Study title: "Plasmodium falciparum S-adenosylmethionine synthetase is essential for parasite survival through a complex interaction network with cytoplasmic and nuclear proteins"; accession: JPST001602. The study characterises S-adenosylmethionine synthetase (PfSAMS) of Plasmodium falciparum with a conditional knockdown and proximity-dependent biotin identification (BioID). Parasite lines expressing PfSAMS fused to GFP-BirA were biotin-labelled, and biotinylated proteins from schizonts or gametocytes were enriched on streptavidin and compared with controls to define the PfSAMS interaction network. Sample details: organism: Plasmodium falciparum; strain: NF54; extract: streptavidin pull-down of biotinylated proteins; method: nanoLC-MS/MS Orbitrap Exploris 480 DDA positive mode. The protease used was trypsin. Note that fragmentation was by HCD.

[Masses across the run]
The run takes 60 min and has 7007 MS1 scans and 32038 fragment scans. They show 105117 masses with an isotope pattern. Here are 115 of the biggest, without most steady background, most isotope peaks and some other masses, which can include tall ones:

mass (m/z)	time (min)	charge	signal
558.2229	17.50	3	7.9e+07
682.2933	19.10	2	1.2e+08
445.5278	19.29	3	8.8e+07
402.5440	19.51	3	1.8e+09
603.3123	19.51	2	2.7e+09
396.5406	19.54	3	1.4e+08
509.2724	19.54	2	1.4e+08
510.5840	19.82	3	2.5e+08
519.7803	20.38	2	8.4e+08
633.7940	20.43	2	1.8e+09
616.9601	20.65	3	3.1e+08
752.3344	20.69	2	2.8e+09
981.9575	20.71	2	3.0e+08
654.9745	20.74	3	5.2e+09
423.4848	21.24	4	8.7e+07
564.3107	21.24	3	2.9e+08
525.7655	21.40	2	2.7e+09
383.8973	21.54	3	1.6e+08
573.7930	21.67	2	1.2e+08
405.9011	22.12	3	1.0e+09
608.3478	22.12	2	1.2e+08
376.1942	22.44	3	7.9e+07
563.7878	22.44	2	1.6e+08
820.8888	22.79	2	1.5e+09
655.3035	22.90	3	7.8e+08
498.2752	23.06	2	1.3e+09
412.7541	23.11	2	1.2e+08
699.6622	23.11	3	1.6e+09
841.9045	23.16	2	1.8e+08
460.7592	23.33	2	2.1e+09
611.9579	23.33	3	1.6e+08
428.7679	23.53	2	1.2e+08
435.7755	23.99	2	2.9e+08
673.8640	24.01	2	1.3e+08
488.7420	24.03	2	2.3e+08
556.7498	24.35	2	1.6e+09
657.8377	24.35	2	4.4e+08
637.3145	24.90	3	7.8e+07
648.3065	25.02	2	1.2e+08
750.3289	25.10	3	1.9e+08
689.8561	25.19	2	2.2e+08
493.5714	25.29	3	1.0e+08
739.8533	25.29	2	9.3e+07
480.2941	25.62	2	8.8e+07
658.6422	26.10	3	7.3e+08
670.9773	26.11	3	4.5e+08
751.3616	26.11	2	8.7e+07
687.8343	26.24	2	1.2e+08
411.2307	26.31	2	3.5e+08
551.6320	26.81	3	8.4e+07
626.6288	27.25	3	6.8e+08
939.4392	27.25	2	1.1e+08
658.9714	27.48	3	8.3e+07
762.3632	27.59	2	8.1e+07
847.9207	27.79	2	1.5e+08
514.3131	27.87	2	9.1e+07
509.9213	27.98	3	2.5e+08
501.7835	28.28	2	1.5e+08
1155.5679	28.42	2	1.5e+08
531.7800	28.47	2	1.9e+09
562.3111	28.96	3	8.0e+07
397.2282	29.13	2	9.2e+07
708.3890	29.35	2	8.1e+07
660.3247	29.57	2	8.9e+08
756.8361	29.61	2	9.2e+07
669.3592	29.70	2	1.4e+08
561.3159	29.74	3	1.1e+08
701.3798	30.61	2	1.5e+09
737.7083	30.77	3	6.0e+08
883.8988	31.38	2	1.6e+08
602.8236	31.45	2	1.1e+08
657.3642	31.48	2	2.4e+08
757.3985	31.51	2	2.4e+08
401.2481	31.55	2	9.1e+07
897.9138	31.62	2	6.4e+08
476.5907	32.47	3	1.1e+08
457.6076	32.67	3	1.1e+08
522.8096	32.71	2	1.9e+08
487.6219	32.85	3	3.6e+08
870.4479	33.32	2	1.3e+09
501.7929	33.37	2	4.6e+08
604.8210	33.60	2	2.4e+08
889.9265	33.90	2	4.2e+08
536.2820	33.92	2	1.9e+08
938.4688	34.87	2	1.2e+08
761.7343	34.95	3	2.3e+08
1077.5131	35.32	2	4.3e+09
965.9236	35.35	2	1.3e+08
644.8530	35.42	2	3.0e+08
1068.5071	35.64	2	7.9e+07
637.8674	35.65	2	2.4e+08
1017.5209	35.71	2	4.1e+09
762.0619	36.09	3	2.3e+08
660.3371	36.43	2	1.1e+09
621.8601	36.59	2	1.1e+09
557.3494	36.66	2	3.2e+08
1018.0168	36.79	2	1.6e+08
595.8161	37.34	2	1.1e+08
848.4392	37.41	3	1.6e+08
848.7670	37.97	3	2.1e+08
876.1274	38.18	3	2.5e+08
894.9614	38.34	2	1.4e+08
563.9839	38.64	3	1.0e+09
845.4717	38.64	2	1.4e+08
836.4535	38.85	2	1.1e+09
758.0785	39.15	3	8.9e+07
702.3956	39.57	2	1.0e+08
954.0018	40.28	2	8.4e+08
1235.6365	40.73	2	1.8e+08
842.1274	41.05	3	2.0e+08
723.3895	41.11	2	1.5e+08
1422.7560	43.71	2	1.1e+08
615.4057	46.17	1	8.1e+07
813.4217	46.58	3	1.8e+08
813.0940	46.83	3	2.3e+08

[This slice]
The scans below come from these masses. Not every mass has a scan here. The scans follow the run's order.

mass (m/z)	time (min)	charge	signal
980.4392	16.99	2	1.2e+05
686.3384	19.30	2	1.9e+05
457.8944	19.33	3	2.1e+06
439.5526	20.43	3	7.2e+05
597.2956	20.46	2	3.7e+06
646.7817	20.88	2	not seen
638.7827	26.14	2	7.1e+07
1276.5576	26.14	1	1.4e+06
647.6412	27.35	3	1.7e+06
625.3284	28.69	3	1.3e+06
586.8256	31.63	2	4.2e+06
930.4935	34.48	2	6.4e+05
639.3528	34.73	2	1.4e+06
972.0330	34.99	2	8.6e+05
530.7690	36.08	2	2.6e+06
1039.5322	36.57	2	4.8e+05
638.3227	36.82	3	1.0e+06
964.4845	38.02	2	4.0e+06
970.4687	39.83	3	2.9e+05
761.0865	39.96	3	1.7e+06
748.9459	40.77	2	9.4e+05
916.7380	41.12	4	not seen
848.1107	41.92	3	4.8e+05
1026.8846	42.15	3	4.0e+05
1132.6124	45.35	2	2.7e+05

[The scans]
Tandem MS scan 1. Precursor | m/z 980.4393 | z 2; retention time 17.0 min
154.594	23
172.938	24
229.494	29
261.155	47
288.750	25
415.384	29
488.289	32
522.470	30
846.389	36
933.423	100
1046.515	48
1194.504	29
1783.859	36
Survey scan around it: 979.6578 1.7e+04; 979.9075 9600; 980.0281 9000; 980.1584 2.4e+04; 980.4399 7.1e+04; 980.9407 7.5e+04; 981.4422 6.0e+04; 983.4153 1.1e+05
ID: IDNNNDNNISNDENINK (probable, 90%)
Explained peaks:
| m/z | ion |
|---|---|
| 261.155 | y2 |
| 488.289 | y4 |
| 846.389 | y7 |
| 933.423 | y8 |
| 1046.515 | y9 |

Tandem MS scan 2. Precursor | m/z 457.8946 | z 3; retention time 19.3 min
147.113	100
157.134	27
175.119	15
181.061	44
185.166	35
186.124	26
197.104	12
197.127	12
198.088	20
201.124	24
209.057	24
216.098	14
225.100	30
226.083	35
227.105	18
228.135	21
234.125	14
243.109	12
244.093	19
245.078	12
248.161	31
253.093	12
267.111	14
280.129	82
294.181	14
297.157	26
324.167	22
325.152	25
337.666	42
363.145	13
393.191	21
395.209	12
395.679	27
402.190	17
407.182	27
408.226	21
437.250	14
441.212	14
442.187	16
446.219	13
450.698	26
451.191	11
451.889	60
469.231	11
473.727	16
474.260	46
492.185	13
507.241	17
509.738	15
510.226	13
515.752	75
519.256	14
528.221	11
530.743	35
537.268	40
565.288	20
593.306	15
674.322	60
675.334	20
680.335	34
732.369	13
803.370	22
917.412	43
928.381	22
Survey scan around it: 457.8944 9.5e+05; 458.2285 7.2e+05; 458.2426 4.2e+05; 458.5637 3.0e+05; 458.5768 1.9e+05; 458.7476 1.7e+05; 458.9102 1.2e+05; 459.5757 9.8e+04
ID: QNVLNEHENFK (confident, 99%)
Explained peaks:
| m/z | ion |
|---|---|
| 147.113 | y1 |
| 216.098 | int. NE-CO |
| 225.100 | b2-H2O |
| 226.083 | b2-NH3 |
| 228.135 | int. LN |
| 243.109 | b2 |
| 244.093 | int. NE |
| 267.111 | int. EH |
| 294.181 | y2 |
| 324.167 | b3-H2O |
| 325.152 | b3-NH3 |
| 337.666 | y5^2 |
| 402.190 | y6^2 |
| 408.226 | y3 |
| 437.250 | b4-H2O |
| 450.698 | y7-NH3^2 |
| 451.889 | parent-H2O^3 |
| 473.727 | b8-H2O^2 |
| 507.241 | y8-NH3^2 |
| 515.752 | y8^2 |
| 519.256 | y4-H2O |
| 528.221 | int. HENF |
| 530.743 | b9-H2O^2 |
| 537.268 | y4 |
| 565.288 | y9^2 |
| 674.322 | y5 |
| 680.335 | b6-H2O |
| 803.370 | y6 |
| 917.412 | y7 |

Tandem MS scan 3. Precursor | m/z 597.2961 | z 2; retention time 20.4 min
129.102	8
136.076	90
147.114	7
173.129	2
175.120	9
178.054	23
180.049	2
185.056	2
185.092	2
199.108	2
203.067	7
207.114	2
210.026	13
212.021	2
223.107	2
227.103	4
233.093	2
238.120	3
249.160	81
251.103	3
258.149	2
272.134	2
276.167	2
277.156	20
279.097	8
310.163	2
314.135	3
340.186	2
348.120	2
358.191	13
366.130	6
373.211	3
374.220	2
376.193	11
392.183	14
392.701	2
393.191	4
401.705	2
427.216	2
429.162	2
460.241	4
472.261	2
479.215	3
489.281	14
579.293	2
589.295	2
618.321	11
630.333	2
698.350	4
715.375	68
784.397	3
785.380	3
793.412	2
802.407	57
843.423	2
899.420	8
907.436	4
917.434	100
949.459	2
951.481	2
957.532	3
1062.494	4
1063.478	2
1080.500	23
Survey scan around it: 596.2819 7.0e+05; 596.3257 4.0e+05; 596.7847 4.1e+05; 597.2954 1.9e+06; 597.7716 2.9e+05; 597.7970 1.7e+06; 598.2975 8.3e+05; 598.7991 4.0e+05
ID: LYDSPEISNR (confident, 99%)
Explained peaks:
| m/z | ion |
|---|---|
| 136.076 | imm(Y) |
| 175.120 | y1 |
| 185.056 | int. DS-H2O |
| 185.092 | int. SP |
| 199.108 | int. PE-CO |
| 203.067 | int. DS |
| 227.103 | int. PE |
| 249.160 | a2 |
| 251.103 | int. YD-CO |
| 272.134 | y2-NH3 |
| 277.156 | b2 |
| 279.097 | int. YD |
| 314.135 | int. SPE |
| 340.186 | int. PEI |
| 348.120 | int. YDS-H2O |
| 358.191 | y6^2 |
| 366.130 | int. YDS |
| 376.193 | y3 |
| 392.183 | b3 |
| 392.701 | y7-H2O^2 |
| 393.191 | y7-NH3^2 |
| 401.705 | y7^2 |
| 429.162 | int. DSPE |
| 479.215 | b4 |
| 489.281 | y4 |
| 618.321 | y5 |
| 698.350 | y6-NH3 |
| 715.375 | y6 |
| 784.397 | y7-H2O |
| 785.380 | y7-NH3 |
| 802.407 | y7 |
| 899.420 | y8-H2O |
| 917.434 | y8 |
| 1062.494 | y9-H2O |
| 1063.478 | y9-NH3 |
| 1080.500 | y9 |

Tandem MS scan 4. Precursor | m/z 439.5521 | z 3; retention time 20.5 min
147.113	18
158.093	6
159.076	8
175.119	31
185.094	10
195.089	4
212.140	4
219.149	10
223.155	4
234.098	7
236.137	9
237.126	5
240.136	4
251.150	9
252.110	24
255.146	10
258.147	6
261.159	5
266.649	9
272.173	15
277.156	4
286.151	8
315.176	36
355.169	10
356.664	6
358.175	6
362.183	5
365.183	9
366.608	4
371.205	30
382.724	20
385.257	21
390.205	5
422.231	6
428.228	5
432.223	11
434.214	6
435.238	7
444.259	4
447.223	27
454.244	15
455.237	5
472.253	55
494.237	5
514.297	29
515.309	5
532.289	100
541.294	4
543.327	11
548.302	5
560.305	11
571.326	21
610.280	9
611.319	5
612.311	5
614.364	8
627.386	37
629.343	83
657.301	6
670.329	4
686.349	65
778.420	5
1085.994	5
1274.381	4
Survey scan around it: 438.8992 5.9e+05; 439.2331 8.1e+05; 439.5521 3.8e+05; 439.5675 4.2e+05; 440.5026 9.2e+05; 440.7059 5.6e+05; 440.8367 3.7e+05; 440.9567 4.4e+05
ID: AWGFPENATAPR (probable, 85%); or anything else (unlikely, 15%)
Explained peaks:
| m/z | ion |
|---|---|
| 158.093 | y1-NH3 |
| 175.119 | y1 |
| 255.146 | y2-NH3 |
| 258.147 | y5^2 |
| 272.173 | y2 |
| 315.176 | y6^2 |
| 358.175 | int. NATA |
| 428.228 | y8^2 |
| 444.259 | y4 |
| 611.319 | y6-H2O |
| 612.311 | y6-NH3 |
| 629.343 | y6 |
Apparently also in the isolation window: RVDTVDPPYPR [z=3] - b3 371.205, y3 435.238, b4 472.253, y4 532.289, b5 571.326, b6 686.349

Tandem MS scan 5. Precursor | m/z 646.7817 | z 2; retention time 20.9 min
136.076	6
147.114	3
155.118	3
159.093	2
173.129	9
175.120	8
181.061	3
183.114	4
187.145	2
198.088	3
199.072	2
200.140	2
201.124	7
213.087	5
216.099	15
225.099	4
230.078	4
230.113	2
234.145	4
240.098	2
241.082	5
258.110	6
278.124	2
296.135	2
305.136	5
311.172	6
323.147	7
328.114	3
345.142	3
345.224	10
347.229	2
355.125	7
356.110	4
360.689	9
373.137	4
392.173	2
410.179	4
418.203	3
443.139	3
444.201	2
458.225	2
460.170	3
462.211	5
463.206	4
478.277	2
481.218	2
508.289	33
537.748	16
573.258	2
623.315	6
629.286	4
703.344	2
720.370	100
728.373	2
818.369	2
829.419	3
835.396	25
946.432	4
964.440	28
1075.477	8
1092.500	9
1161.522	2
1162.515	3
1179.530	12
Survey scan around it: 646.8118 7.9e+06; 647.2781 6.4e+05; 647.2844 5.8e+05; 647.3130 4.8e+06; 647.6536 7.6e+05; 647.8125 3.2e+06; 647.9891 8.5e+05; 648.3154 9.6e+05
ID: DNSM[Oxidation]TSYMLSK (probable, 90%)
Explained peaks:
| m/z | ion |
|---|---|
| 136.076 | imm(Y) |
| 147.114 | y1 |
| 230.078 | b2 |
| 234.145 | y2 |
| 347.229 | y3 |
| 478.277 | y4 |
| 623.315 | y5-H2O |
| 728.373 | y6 |
| 829.419 | y7 |

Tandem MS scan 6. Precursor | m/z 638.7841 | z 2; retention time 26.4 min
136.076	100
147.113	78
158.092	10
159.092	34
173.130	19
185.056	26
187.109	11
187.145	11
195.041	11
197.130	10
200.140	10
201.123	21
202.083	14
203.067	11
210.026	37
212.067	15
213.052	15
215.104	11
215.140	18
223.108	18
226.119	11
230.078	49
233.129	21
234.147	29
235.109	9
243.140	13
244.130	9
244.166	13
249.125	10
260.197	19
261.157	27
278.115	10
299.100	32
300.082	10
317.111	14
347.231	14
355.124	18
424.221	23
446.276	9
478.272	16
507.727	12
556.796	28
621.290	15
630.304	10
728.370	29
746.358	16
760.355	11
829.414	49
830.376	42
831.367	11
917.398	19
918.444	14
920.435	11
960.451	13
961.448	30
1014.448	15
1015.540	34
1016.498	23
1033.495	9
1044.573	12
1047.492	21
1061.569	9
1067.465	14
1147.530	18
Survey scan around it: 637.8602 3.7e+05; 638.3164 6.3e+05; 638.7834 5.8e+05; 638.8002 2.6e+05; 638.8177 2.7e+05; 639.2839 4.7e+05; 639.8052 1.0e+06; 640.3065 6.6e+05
Compared with scan 5, the neutral mass is about 16.00 Da lighter. Shared peaks include scan 5's b2, y1, y2, y3, y4, y6 and y7.
ID: DNSMTSYMLSK (confident, 99%)
Explained peaks:
| m/z | ion |
|---|---|
| 136.076 | imm(Y) |
| 147.113 | y1 |
| 202.083 | a2 |
| 212.067 | b2-H2O |
| 213.052 | b2-NH3 |
| 230.078 | b2 |
| 234.147 | y2 |
| 299.100 | b3-H2O |
| 300.082 | b3-NH3 |
| 317.111 | b3 |
| 347.231 | y3 |
| 478.272 | y4 |
| 728.370 | y6 |
| 829.414 | y7 |
| 960.451 | y8 |
| 1047.492 | y9 |

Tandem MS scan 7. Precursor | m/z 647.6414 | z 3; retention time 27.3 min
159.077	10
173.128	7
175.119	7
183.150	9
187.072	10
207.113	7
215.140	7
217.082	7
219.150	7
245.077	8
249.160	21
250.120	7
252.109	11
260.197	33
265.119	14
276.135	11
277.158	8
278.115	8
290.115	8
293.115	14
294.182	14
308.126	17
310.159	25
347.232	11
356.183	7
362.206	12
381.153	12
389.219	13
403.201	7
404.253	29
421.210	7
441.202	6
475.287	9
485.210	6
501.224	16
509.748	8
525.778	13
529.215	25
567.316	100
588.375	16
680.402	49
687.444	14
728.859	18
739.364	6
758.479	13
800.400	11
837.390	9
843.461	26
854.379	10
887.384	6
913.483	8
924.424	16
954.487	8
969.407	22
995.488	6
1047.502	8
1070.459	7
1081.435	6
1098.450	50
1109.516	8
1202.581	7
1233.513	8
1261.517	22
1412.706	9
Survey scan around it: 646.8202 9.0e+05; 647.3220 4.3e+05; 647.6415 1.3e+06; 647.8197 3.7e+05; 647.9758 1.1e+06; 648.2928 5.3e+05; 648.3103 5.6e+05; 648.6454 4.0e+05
ID: YNNHPIDDEYIYGSLK (confident, 99%)
Explained peaks:
| m/z | ion |
|---|---|
| 217.082 | int. DE-CO |
| 245.077 | int. DE |
| 249.160 | int. YI-CO |
| 250.120 | a2 |
| 252.109 | int. NH |
| 260.197 | y2 |
| 265.119 | int. EY-CO |
| 277.158 | int. YI |
| 278.115 | b2 |
| 290.115 | int. YGS-H2O |
| 293.115 | int. EY |
| 308.126 | int. YGS |
| 347.232 | y3 |
| 404.253 | y4 |
| 421.210 | int. IYGS |
| 441.202 | int. PIDD |
| 485.210 | b8^2 |
| 501.224 | a4 |
| 529.215 | b4 |
| 567.316 | y5 |
| 680.402 | y6 |
| 739.364 | b6 |
| 843.461 | y7 |
| 854.379 | b7 |
| 954.487 | y8-H2O |
| 969.407 | b8 |
| 1070.459 | a9 |
| 1081.435 | b9-NH3 |
| 1098.450 | b9 |
| 1202.581 | y10 |
| 1261.517 | b10 |
| 1412.706 | y12 |

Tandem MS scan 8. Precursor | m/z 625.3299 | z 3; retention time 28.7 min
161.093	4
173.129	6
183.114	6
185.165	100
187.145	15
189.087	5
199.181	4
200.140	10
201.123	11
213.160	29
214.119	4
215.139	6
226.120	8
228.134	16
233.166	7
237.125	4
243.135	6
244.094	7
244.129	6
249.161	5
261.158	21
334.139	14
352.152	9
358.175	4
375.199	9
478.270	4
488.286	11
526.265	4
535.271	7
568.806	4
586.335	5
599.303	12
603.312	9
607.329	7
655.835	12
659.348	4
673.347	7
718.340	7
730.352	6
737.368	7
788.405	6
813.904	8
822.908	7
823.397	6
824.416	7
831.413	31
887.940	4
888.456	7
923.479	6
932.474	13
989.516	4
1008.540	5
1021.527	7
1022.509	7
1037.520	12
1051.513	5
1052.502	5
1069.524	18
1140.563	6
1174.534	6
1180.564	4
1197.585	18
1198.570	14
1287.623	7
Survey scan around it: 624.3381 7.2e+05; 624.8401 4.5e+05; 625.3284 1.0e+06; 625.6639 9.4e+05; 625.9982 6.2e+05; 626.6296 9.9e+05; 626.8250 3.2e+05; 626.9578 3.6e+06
ID: VLSTYLGAHTIDDLNNK (confident, 99%)
Explained peaks:
| m/z | ion |
|---|---|
| 161.093 | int. ST-CO |
| 173.129 | int. LS-CO |
| 183.114 | int. LS-H2O |
| 185.165 | a2 |
| 187.145 | int. TI-CO |
| 189.087 | int. ST |
| 200.140 | int. LN-CO |
| 201.123 | int. LS |
| 213.160 | b2 |
| 215.139 | int. TI |
| 228.134 | int. LN |
| 244.129 | y2-NH3 |
| 261.158 | y2 |
| 334.139 | int. STY-H2O |
| 352.152 | int. STY |
| 358.175 | y3-NH3 |
| 375.199 | y3 |
| 488.286 | y4 |
| 526.265 | y9-H2O^2 |
| 535.271 | y9^2 |
| 599.303 | y11^2 |
| 603.312 | y5 |
| 655.835 | y12^2 |
| 718.340 | y6 |
| 737.368 | y13^2 |
| 822.908 | y15-NH3^2 |
| 831.413 | y7 |
| 887.940 | y16^2 |
| 932.474 | y8 |
| 1051.513 | y9-H2O |
| 1052.502 | y9-NH3 |
| 1069.524 | y9 |
| 1140.563 | y10 |
| 1180.564 | y11-NH3 |
| 1197.585 | y11 |

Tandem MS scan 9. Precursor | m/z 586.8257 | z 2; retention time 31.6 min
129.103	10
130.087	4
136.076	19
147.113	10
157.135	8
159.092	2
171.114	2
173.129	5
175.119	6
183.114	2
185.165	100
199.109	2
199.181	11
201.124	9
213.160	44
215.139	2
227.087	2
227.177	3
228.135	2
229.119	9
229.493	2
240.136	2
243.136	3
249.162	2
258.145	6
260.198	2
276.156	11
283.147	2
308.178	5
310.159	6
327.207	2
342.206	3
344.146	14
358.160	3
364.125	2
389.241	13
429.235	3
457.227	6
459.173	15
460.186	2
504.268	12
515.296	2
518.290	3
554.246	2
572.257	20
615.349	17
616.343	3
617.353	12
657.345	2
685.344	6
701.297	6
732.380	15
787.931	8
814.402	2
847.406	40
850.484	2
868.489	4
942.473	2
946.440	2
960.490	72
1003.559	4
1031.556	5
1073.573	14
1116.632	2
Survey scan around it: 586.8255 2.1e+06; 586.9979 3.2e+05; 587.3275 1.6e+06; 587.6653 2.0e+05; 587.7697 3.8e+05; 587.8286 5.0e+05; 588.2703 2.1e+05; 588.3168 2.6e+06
ID: VLLDDIDIEK (confident, 99%)
Explained peaks:
| m/z | ion |
|---|---|
| 129.103 | y1-H2O |
| 130.087 | y1-NH3 |
| 147.113 | y1 |
| 185.165 | a2 |
| 199.181 | int. LL-CO |
| 201.124 | int. LD-CO |
| 213.160 | b2 |
| 215.139 | int. IE-CO |
| 227.177 | int. LL |
| 229.119 | int. LD |
| 243.136 | int. IE |
| 258.145 | y2-H2O |
| 276.156 | y2 |
| 344.146 | int. LDD |
| 358.160 | int. DIE |
| 389.241 | y3 |
| 457.227 | int. LLDD |
| 459.173 | int. DDID |
| 504.268 | y4 |
| 617.353 | y5 |
| 732.380 | y6 |
| 847.406 | y7 |
| 942.473 | y8-H2O |
| 960.490 | y8 |
| 1073.573 | y9 |

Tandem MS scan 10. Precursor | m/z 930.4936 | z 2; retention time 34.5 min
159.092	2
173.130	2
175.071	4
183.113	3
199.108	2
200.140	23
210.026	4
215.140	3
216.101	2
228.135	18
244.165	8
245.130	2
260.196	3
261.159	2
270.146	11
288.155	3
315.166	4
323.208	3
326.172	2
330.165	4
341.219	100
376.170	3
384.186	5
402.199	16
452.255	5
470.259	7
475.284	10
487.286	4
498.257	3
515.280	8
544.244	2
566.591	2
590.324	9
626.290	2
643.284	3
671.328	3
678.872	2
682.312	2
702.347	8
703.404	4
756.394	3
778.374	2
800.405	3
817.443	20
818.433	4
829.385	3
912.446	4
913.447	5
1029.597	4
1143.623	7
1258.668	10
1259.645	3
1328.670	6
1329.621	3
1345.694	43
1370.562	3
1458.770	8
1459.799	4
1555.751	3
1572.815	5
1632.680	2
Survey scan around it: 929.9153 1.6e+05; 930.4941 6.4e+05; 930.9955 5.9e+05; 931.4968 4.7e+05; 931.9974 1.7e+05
ID: SSINISDNVINIDNTLK (confident, 99%)
Explained peaks:
| m/z | ion |
|---|---|
| 175.071 | b2 |
| 200.140 | int. IN-CO |
| 215.140 | int. TL |
| 228.135 | int. IN |
| 260.196 | y2 |
| 270.146 | b3-H2O |
| 288.155 | b3 |
| 315.166 | int. SIN |
| 341.219 | int. INI |
| 384.186 | b4-H2O |
| 402.199 | b4 |
| 475.284 | y4 |
| 487.286 | a5 |
| 498.257 | b5-NH3 |
| 515.280 | b5 |
| 590.324 | y5 |
| 703.404 | y6 |
| 800.405 | y7-NH3 |
| 817.443 | y7 |
| 912.446 | b9-H2O |
| 1029.597 | y9 |
| 1143.623 | y10 |
| 1258.668 | y11 |
| 1328.670 | y12-NH3 |
| 1345.694 | y12 |
| 1458.770 | y13 |
| 1572.815 | y14 |

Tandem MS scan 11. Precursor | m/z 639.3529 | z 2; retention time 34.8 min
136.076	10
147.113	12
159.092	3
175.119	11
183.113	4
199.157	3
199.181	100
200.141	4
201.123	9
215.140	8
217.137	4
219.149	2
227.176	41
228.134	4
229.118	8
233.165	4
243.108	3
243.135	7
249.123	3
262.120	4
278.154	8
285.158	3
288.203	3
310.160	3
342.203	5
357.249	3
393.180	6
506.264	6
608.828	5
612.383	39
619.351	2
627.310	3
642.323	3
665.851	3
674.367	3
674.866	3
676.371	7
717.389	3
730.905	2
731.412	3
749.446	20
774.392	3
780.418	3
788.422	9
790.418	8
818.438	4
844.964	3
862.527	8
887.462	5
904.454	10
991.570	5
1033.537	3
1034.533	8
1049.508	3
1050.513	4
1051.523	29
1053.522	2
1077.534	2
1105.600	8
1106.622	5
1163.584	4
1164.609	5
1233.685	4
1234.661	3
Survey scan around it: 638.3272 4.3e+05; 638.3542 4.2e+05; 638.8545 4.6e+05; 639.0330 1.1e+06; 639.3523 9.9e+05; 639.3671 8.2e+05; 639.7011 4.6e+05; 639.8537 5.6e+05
ID: IIFNNGLIDMK (confident, 99%)
Explained peaks:
| m/z | ion |
|---|---|
| 147.113 | y1 |
| 199.181 | a2 |
| 201.123 | int. ID-CO |
| 227.176 | b2 |
| 229.118 | int. ID |
| 262.120 | int. FN |
| 278.154 | y2 |
| 285.158 | int. NGL |
| 342.203 | int. LID |
| 393.180 | y3 |
| 506.264 | y4 |
| 619.351 | y5 |
| 642.323 | b6-NH3 |
| 676.371 | y6 |
| 790.418 | y7 |
| 904.454 | y8 |
| 1051.523 | y9 |
| 1164.609 | y10 |
Apparently also in the isolation window: ILLDLNQNEIHPNILR [z=3] - y1 175.119, y2 288.203, y5 612.383, y6 749.446, y7 862.527, y8 991.570

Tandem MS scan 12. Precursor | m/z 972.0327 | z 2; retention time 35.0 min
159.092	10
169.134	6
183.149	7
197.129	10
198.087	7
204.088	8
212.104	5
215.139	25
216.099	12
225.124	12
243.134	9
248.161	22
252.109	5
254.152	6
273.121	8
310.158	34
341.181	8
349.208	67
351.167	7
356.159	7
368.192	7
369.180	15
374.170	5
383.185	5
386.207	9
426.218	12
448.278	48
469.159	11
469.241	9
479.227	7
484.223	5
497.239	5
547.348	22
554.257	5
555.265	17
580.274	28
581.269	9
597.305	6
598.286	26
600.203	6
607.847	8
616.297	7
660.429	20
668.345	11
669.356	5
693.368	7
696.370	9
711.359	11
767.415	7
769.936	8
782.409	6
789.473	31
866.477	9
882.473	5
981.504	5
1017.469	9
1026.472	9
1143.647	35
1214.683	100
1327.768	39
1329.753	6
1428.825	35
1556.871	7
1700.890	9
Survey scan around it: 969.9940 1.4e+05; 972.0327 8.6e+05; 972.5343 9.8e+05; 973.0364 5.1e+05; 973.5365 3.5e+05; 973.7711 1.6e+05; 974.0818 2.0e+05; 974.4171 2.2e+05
ID: ELGSQTIAK[Biotin]ELVVTTK (probable, 90%)
Explained peaks:
| m/z | ion |
|---|---|
| 198.087 | int. SQ-H2O |
| 215.139 | a2 |
| 216.099 | int. SQ |
| 225.124 | b2-H2O |
| 243.134 | b2 |
| 248.161 | y2 |
| 273.121 | int. GSQ |
| 349.208 | y3 |
| 369.180 | b4-H2O |
| 374.170 | int. GSQT |
| 386.207 | int. LGSQ |
| 426.218 | int. AK[Biotin] |
| 448.278 | y4 |
| 484.223 | int. K[Biotin]E |
| 497.239 | b5-H2O |
| 547.348 | y5 |
| 597.305 | int. K[Biotin]EL |
| 598.286 | b6-H2O |
| 607.847 | y9^2 |
| 616.297 | b6 |
| 660.429 | y6 |
| 668.345 | int. IAK[Biotin]E |
| 769.936 | y12-H2O^2 |
| 782.409 | b8-H2O |
| 789.473 | y7 |
| 1143.647 | y8 |
| 1214.683 | y9 |
| 1327.768 | y10 |
| 1428.825 | y11 |
| 1556.871 | y12 |

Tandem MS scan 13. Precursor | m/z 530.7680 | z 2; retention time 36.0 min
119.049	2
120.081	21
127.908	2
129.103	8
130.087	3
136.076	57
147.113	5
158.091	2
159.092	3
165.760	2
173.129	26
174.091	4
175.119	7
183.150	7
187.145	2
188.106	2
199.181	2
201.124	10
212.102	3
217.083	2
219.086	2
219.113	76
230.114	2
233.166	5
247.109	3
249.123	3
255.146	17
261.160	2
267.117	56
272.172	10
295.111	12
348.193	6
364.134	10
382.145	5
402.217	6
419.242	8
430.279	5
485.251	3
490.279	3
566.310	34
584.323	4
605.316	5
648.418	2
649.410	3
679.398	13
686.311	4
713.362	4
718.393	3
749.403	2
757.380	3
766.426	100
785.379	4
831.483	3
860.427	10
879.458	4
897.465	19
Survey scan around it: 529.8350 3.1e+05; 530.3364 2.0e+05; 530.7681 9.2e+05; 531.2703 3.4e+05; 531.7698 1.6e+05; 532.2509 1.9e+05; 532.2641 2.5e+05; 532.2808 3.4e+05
ID: YMSIFFPR (confident, 99%)
Explained peaks:
| m/z | ion |
|---|---|
| 120.081 | imm(F) |
| 136.076 | imm(Y) |
| 158.091 | y1-NH3 |
| 175.119 | y1 |
| 233.166 | int. IF-CO |
| 255.146 | y2-NH3 |
| 261.160 | int. IF |
| 267.117 | a2 |
| 272.172 | y2 |
| 295.111 | b2 |
| 364.134 | b3-H2O |
| 382.145 | b3 |
| 402.217 | y3-NH3 |
| 419.242 | y3 |
| 566.310 | y4 |
| 679.398 | y5 |
| 749.403 | y6-NH3 |
| 766.426 | y6 |
| 879.458 | y7-H2O |
| 897.465 | y7 |
Apparently also in the isolation window: SIFEVYFR [z=2] - b2 201.124, b3 348.193, y3 485.251, y4 584.323, y5 713.362, y6 860.427

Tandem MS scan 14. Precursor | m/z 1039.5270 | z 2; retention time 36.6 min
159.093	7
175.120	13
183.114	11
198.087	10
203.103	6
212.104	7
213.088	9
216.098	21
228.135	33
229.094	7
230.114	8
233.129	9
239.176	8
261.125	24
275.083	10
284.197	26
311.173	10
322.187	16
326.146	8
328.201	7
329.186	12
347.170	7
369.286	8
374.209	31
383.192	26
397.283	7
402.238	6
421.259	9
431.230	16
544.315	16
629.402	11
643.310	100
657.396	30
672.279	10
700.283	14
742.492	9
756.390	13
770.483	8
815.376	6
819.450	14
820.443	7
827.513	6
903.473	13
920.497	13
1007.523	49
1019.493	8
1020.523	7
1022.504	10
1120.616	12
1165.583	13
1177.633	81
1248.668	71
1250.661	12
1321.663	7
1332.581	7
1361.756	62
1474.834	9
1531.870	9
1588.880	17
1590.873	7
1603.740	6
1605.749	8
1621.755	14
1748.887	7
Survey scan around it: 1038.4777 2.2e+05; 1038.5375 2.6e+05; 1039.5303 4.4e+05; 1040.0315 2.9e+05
ID: TNNC[Carbamidomethyl]GGILAGISTGNNIVFR (confident, 99%)
Explained peaks:
| m/z | ion |
|---|---|
| 175.120 | y1 |
| 198.087 | b2-H2O |
| 216.098 | b2 |
| 228.135 | int. NI |
| 229.094 | int. NN |
| 275.083 | int. NC[Carbamidomethyl] |
| 284.197 | int. GIL |
| 322.187 | y2 |
| 421.259 | y3 |
| 700.283 | b7-NH3 |
| 819.450 | y7 |
| 903.473 | y8-NH3 |
| 920.497 | y8 |
| 1007.523 | y9 |
| 1120.616 | y10 |
| 1177.633 | y11 |
| 1248.668 | y12 |
| 1361.756 | y13 |
| 1474.834 | y14 |
| 1531.870 | y15 |
| 1588.880 | y16 |
| 1748.887 | y17 |

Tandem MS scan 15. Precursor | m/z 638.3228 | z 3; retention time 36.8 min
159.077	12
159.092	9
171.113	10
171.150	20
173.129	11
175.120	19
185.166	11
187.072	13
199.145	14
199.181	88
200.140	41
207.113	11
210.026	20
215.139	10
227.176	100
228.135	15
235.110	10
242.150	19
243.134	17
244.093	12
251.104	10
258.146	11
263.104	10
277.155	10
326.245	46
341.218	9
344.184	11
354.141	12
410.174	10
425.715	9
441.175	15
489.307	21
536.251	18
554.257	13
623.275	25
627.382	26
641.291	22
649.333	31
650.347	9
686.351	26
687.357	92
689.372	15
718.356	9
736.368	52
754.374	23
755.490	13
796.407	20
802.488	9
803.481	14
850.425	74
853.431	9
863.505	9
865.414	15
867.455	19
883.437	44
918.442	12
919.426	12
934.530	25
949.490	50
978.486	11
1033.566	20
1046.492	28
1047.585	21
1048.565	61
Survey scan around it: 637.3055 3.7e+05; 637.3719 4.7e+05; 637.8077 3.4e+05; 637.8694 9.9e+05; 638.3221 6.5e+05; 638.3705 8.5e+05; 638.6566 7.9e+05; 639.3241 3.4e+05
ID: DTHSISLLYSFC[Carbamidomethyl]TLQK (confident, 99%)
Explained peaks:
| m/z | ion |
|---|---|
| 258.146 | y2-NH3 |
| 354.141 | b3 |
| 441.175 | b4 |
| 489.307 | y4 |
| 536.251 | b5-H2O |
| 554.257 | b5 |
| 623.275 | b6-H2O |
| 641.291 | b6 |
| 649.333 | y5 |
| 736.368 | b7-H2O |
| 754.374 | b7 |
| 796.407 | y6 |
| 865.414 | y7-H2O |
| 867.455 | b8 |
| 883.437 | y7 |
| 1046.492 | y8 |

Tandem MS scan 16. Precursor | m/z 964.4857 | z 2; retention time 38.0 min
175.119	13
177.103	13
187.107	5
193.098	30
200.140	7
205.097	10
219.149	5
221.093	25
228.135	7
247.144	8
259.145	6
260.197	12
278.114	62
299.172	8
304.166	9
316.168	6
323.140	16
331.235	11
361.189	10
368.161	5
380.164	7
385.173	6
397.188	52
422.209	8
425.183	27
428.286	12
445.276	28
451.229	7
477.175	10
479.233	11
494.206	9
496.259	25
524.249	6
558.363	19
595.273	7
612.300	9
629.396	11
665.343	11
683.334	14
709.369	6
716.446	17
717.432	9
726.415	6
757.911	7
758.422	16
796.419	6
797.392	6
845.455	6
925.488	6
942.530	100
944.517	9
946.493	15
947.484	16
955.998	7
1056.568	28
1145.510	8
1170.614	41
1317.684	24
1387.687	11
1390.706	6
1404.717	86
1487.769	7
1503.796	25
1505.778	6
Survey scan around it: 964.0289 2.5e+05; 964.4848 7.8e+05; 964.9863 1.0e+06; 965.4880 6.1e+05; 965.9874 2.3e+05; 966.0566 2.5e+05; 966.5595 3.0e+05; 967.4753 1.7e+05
ID: GYGFVSFNNPESALNAIK (confident, 99%)
Explained peaks:
| m/z | ion |
|---|---|
| 177.103 | int. GF-CO |
| 187.107 | int. VS |
| 193.098 | a2 |
| 200.140 | int. LN-CO |
| 205.097 | int. GF |
| 219.149 | int. FV-CO |
| 221.093 | b2 |
| 228.135 | int. LN |
| 247.144 | int. FV |
| 260.197 | y2 |
| 278.114 | b3 |
| 299.172 | int. ALN |
| 304.166 | int. GFV |
| 331.235 | y3 |
| 368.161 | int. YGF |
| 385.173 | int. PESA |
| 397.188 | a4 |
| 425.183 | b4 |
| 445.276 | y4 |
| 496.259 | a5 |
| 524.249 | b5 |
| 558.363 | y5 |
| 612.300 | int. PESALN |
| 629.396 | y6 |
| 925.488 | y9-NH3 |
| 942.530 | y9 |
| 1056.568 | y10 |
| 1170.614 | y11 |
| 1317.684 | y12 |
| 1387.687 | y13-NH3 |
| 1404.717 | y13 |
| 1503.796 | y14 |

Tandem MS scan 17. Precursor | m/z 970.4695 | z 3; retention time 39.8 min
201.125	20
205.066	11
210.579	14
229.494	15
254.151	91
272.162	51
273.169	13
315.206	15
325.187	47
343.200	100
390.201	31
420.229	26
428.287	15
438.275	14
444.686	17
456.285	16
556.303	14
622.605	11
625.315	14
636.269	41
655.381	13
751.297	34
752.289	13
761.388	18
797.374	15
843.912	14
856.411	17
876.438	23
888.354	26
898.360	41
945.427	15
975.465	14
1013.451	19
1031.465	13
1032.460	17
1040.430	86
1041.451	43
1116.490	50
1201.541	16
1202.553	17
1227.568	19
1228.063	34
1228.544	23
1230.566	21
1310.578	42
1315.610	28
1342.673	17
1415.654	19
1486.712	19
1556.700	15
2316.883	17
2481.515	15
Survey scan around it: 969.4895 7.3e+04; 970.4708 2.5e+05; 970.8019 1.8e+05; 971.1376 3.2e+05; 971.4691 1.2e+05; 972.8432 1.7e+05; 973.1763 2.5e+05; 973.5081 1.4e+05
ID: ASIALPDVHAGYGFSIGNVAAFDMDNEK (probable, 90%)
Explained peaks:
| m/z | ion |
|---|---|
| 201.125 | int. SI |
| 254.151 | b3-H2O |
| 272.162 | b3 |
| 315.206 | a4 |
| 325.187 | b4-H2O |
| 343.200 | b4 |
| 390.201 | y3 |
| 428.287 | a5 |
| 438.275 | b5-H2O |
| 456.285 | b5 |
| 636.269 | y5 |
| 751.297 | y6 |
| 898.360 | y7 |
| 1227.568 | y23^2 |
| 1228.063 | y23^2 isotope |
| 1310.578 | y12 |

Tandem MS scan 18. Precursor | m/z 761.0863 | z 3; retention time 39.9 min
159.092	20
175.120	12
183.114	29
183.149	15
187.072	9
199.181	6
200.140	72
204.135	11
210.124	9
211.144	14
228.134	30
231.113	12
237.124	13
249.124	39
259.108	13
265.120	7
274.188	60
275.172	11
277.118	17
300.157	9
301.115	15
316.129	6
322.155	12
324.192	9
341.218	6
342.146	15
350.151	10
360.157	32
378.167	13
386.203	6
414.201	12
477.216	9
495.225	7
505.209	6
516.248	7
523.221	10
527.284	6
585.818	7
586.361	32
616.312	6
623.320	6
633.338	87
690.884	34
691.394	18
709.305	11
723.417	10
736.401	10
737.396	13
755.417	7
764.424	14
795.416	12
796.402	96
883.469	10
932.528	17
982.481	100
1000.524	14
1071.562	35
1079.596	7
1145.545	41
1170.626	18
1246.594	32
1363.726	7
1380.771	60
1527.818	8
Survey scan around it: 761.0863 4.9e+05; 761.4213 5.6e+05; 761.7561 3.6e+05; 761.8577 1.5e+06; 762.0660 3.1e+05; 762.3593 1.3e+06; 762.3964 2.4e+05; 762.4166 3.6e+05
ID: QVLGENLFPLVANYHPTLAGK (confident, 99%)
Explained peaks:
| m/z | ion |
|---|---|
| 200.140 | a2 |
| 204.135 | y2 |
| 210.124 | b2-H2O |
| 228.134 | b2 |
| 275.172 | y3 |
| 300.157 | int. LGE |
| 301.115 | int. GEN |
| 324.192 | b3-NH3 |
| 341.218 | b3 |
| 414.201 | int. LGEN |
| 527.284 | b5 |
| 585.818 | y11^2 |
| 586.361 | y6 |
| 623.320 | b6-H2O |
| 690.884 | y13^2 |
| 723.417 | y7 |
| 736.401 | b7-H2O |
| 737.396 | b7-NH3 |
| 755.417 | parent-NH3^3 |
| 764.424 | y14^2 |
| 883.469 | b8-H2O |
| 1000.524 | y9 |
| 1071.562 | y10 |
| 1170.626 | y11 |
| 1363.726 | y13-NH3 |
| 1380.771 | y13 |
| 1527.818 | y14 |
Apparently also in the isolation window: EFTYWYPFDVR [z=2] - y1 175.120, y2 274.188, b2 277.118, b3 378.167, y5 633.338, y6 796.402, y7 982.481, y8 1145.545, y9 1246.594

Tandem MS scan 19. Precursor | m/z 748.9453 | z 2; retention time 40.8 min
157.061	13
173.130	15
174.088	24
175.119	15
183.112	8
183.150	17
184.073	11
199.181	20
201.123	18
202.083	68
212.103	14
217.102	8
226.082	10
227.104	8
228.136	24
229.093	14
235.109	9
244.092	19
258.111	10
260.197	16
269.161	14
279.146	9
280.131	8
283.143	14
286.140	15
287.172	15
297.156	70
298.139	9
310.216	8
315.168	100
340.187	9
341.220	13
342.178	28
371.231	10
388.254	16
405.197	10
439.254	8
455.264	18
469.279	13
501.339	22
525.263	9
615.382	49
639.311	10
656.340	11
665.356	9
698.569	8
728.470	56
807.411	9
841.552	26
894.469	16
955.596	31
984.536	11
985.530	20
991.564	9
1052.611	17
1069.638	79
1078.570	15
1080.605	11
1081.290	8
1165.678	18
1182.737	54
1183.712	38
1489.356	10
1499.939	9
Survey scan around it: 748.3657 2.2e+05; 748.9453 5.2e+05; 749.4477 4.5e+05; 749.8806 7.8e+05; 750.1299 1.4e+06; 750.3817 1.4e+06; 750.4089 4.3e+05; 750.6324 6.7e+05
ID: NSIINNIINLQLK (confident, 99%)
Explained peaks:
| m/z | ion |
|---|---|
| 173.130 | int. SI-CO |
| 174.088 | a2 |
| 183.112 | int. SI-H2O |
| 184.073 | b2-H2O |
| 201.123 | int. SI |
| 202.083 | b2 |
| 228.136 | int. IN |
| 229.093 | int. NN |
| 260.197 | y2 |
| 287.172 | a3 |
| 297.156 | b3-H2O |
| 298.139 | b3-NH3 |
| 315.168 | b3 |
| 341.220 | int. IIN |
| 342.178 | int. INN |
| 371.231 | y3-NH3 |
| 388.254 | y3 |
| 455.264 | int. IINN |
| 469.279 | int. INLQ |
| 501.339 | y4 |
| 525.263 | b5-NH3 |
| 615.382 | y5 |
| 639.311 | b6-NH3 |
| 656.340 | b6 |
| 728.470 | y6 |
| 841.552 | y7 |
| 955.596 | y8 |
| 1052.611 | y9-NH3 |
| 1069.638 | y9 |
| 1182.737 | y10 |

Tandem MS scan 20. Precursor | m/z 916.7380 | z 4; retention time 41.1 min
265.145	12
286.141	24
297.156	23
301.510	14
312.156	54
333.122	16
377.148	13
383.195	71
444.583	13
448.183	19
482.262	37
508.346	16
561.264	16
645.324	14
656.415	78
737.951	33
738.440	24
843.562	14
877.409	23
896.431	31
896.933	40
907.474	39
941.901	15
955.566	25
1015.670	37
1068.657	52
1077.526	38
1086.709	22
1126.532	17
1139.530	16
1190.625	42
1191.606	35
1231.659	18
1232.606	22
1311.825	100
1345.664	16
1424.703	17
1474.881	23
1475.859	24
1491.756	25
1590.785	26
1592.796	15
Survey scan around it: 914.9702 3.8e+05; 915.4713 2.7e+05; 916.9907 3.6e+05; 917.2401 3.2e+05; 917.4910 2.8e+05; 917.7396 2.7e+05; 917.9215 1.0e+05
ID: GEVPVDAVYEDDKVIAFNDIYPQAPVHIIVIPK (probable, 90%)
Explained peaks:
| m/z | ion |
|---|---|
| 286.141 | b3 |
| 297.156 | int. PQA |
| 312.156 | int. PVD |
| 377.148 | int. FND |
| 383.195 | b4 |
| 448.183 | int. AFND |
| 482.262 | b5 |
| 508.346 | y9^2 |
| 645.324 | int. PVDAVY |
| 656.415 | y12^2 |
| 737.951 | y13^2 |
| 1015.670 | y9 |
| 1086.709 | y10 |
| 1311.825 | y12 |
| 1474.881 | y13 |
| 1491.756 | b27^2 |

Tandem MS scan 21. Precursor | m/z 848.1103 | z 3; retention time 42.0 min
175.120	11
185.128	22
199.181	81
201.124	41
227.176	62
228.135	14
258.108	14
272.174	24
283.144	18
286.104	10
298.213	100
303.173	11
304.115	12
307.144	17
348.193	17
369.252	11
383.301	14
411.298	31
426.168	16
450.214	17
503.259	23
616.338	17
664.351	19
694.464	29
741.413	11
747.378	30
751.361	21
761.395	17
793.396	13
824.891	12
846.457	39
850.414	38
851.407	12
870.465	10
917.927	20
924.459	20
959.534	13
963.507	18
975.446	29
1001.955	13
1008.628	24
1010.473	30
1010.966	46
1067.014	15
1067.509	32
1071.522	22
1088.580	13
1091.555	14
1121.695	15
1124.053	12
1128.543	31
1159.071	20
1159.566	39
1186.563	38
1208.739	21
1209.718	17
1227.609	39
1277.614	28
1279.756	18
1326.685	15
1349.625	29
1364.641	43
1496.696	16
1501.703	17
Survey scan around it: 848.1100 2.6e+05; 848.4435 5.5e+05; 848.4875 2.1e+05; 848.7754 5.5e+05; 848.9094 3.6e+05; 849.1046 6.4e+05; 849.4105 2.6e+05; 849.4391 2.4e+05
ID: KIEEQIEEEVVQEIVMINNQK (confident, 99%)
Explained peaks:
| m/z | ion |
|---|---|
| 503.259 | y4 |
| 616.338 | y5 |
| 741.413 | b6 |
| 747.378 | y6 |
| 846.457 | y7 |
| 870.465 | b7 |
| 959.534 | y8 |
| 1088.580 | y9 |
| 1128.543 | b9 |
| 1227.609 | b10 |
| 1326.685 | b11 |
Apparently also in the isolation window: SLFYDFYNNLLC[Carbamidomethyl]K [z=2] - b2 201.124, y2 307.144, b3 348.193, y6 761.395, y7 924.459, y9 1186.563, y10 1349.625, y11 1496.696

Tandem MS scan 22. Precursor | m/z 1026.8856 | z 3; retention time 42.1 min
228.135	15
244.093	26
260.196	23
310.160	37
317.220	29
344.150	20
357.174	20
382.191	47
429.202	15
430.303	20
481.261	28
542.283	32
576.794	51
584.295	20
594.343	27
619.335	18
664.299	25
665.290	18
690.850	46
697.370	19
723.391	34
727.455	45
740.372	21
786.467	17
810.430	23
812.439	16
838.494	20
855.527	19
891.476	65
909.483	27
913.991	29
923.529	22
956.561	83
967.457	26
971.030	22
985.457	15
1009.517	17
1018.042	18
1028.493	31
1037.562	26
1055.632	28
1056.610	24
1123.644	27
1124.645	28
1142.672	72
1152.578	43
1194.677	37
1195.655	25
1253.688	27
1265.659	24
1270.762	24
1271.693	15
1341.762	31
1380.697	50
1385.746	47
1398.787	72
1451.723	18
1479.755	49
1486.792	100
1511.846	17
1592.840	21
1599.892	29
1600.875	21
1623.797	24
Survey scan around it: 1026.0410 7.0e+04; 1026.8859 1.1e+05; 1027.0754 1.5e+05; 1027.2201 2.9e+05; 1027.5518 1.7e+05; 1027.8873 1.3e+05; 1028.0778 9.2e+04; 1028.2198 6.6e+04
ID: MIHVIESVQDIDVITDQSVTQK[Biotin]ILK (probable, 90%)
Explained peaks:
| m/z | ion |
|---|---|
| 228.135 | int. VQ |
| 244.093 | int. QD |
| 260.196 | y2 |
| 382.191 | b3 |
| 481.261 | b4 |
| 576.794 | b10^2 |
| 594.343 | b5 |
| 690.850 | b12^2 |
| 697.370 | int. TQK[Biotin]I |
| 723.391 | b6 |
| 727.455 | y4 |
| 740.372 | b13^2 |
| 810.430 | b7 |
| 838.494 | y5-NH3 |
| 855.527 | y5 |
| 891.476 | b8-H2O |
| 909.483 | b8 |
| 956.561 | y6 |
| 1037.562 | b9 |
| 1055.632 | y7 |
| 1124.645 | y8-H2O |
| 1142.672 | y8 |
| 1152.578 | b10 |
| 1253.688 | y9-NH3 |
| 1265.659 | b11 |
| 1380.697 | b12 |
| 1385.746 | y10 |
| 1479.755 | b13 |
| 1486.792 | y11 |
| 1592.840 | b14 |
| 1599.892 | y12 |

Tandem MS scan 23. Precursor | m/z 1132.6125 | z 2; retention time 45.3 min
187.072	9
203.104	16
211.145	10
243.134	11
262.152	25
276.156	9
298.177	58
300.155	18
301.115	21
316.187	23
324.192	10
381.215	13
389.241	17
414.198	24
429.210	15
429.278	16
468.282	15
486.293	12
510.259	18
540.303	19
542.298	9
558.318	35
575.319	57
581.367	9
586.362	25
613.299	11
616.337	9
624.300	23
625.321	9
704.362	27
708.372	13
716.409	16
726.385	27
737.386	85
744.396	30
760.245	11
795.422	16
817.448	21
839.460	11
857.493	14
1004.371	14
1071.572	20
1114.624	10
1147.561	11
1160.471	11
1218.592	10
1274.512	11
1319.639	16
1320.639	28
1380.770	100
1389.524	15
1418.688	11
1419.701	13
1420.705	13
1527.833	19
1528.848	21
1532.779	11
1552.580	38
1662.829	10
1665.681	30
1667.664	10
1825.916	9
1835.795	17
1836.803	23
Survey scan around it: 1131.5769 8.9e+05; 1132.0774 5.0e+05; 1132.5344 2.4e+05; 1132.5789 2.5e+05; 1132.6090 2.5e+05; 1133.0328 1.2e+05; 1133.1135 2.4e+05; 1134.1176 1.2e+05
Relative to scan 18, the neutral mass is about 17.03 Da lighter. Shared peaks include that scan's y6, y10, y13 and y14. Moved by the same mass: that scan's b3 to 324.192, b5 to 510.259.
ID: [Gln->pyro-Glu]-QVLGENLFPLVANYHPTLAGK (probable, 90%)
Explained peaks:
| m/z | ion |
|---|---|
| 300.155 | int. LGE |
| 301.115 | int. GEN |
| 324.192 | b3 |
| 381.215 | b4 |
| 414.198 | int. LGEN |
| 510.259 | b5 |
| 586.362 | y6 |
| 624.300 | b6 |
| 737.386 | b7 |
| 1071.572 | y10 |
| 1380.770 | y13 |
| 1527.833 | y14 |
| 1528.848 | y14 isotope |

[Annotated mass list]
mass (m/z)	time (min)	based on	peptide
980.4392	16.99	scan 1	IDNNNDNNISNDENINK
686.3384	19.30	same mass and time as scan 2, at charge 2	QNVLNEHENFK
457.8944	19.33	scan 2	QNVLNEHENFK
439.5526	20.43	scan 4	AWGFPENATAPR
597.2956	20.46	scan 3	LYDSPEISNR
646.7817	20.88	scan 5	DNSM[Oxidation]TSYMLSK
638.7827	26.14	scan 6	DNSMTSYMLSK
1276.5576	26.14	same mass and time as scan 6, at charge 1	DNSMTSYMLSK
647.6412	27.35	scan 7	YNNHPIDDEYIYGSLK
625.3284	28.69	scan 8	VLSTYLGAHTIDDLNNK
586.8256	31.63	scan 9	VLLDDIDIEK
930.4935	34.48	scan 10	SSINISDNVINIDNTLK
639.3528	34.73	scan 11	IIFNNGLIDMK
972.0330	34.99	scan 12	ELGSQTIAK[Biotin]ELVVTTK
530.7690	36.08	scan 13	YMSIFFPR
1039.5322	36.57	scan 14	TNNC[Carbamidomethyl]GGILAGISTGNNIVFR
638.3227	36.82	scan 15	DTHSISLLYSFC[Carbamidomethyl]TLQK
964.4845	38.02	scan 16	GYGFVSFNNPESALNAIK
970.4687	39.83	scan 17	ASIALPDVHAGYGFSIGNVAAFDMDNEK
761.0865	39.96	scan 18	QVLGENLFPLVANYHPTLAGK
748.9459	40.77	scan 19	NSIINNIINLQLK
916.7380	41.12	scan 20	GEVPVDAVYEDDKVIAFNDIYPQAPVHIIVIPK
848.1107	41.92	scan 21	KIEEQIEEEVVQEIVMINNQK
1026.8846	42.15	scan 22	MIHVIESVQDIDVITDQSVTQK[Biotin]ILK
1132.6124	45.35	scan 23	[Gln->pyro-Glu]-QVLGENLFPLVANYHPTLAGK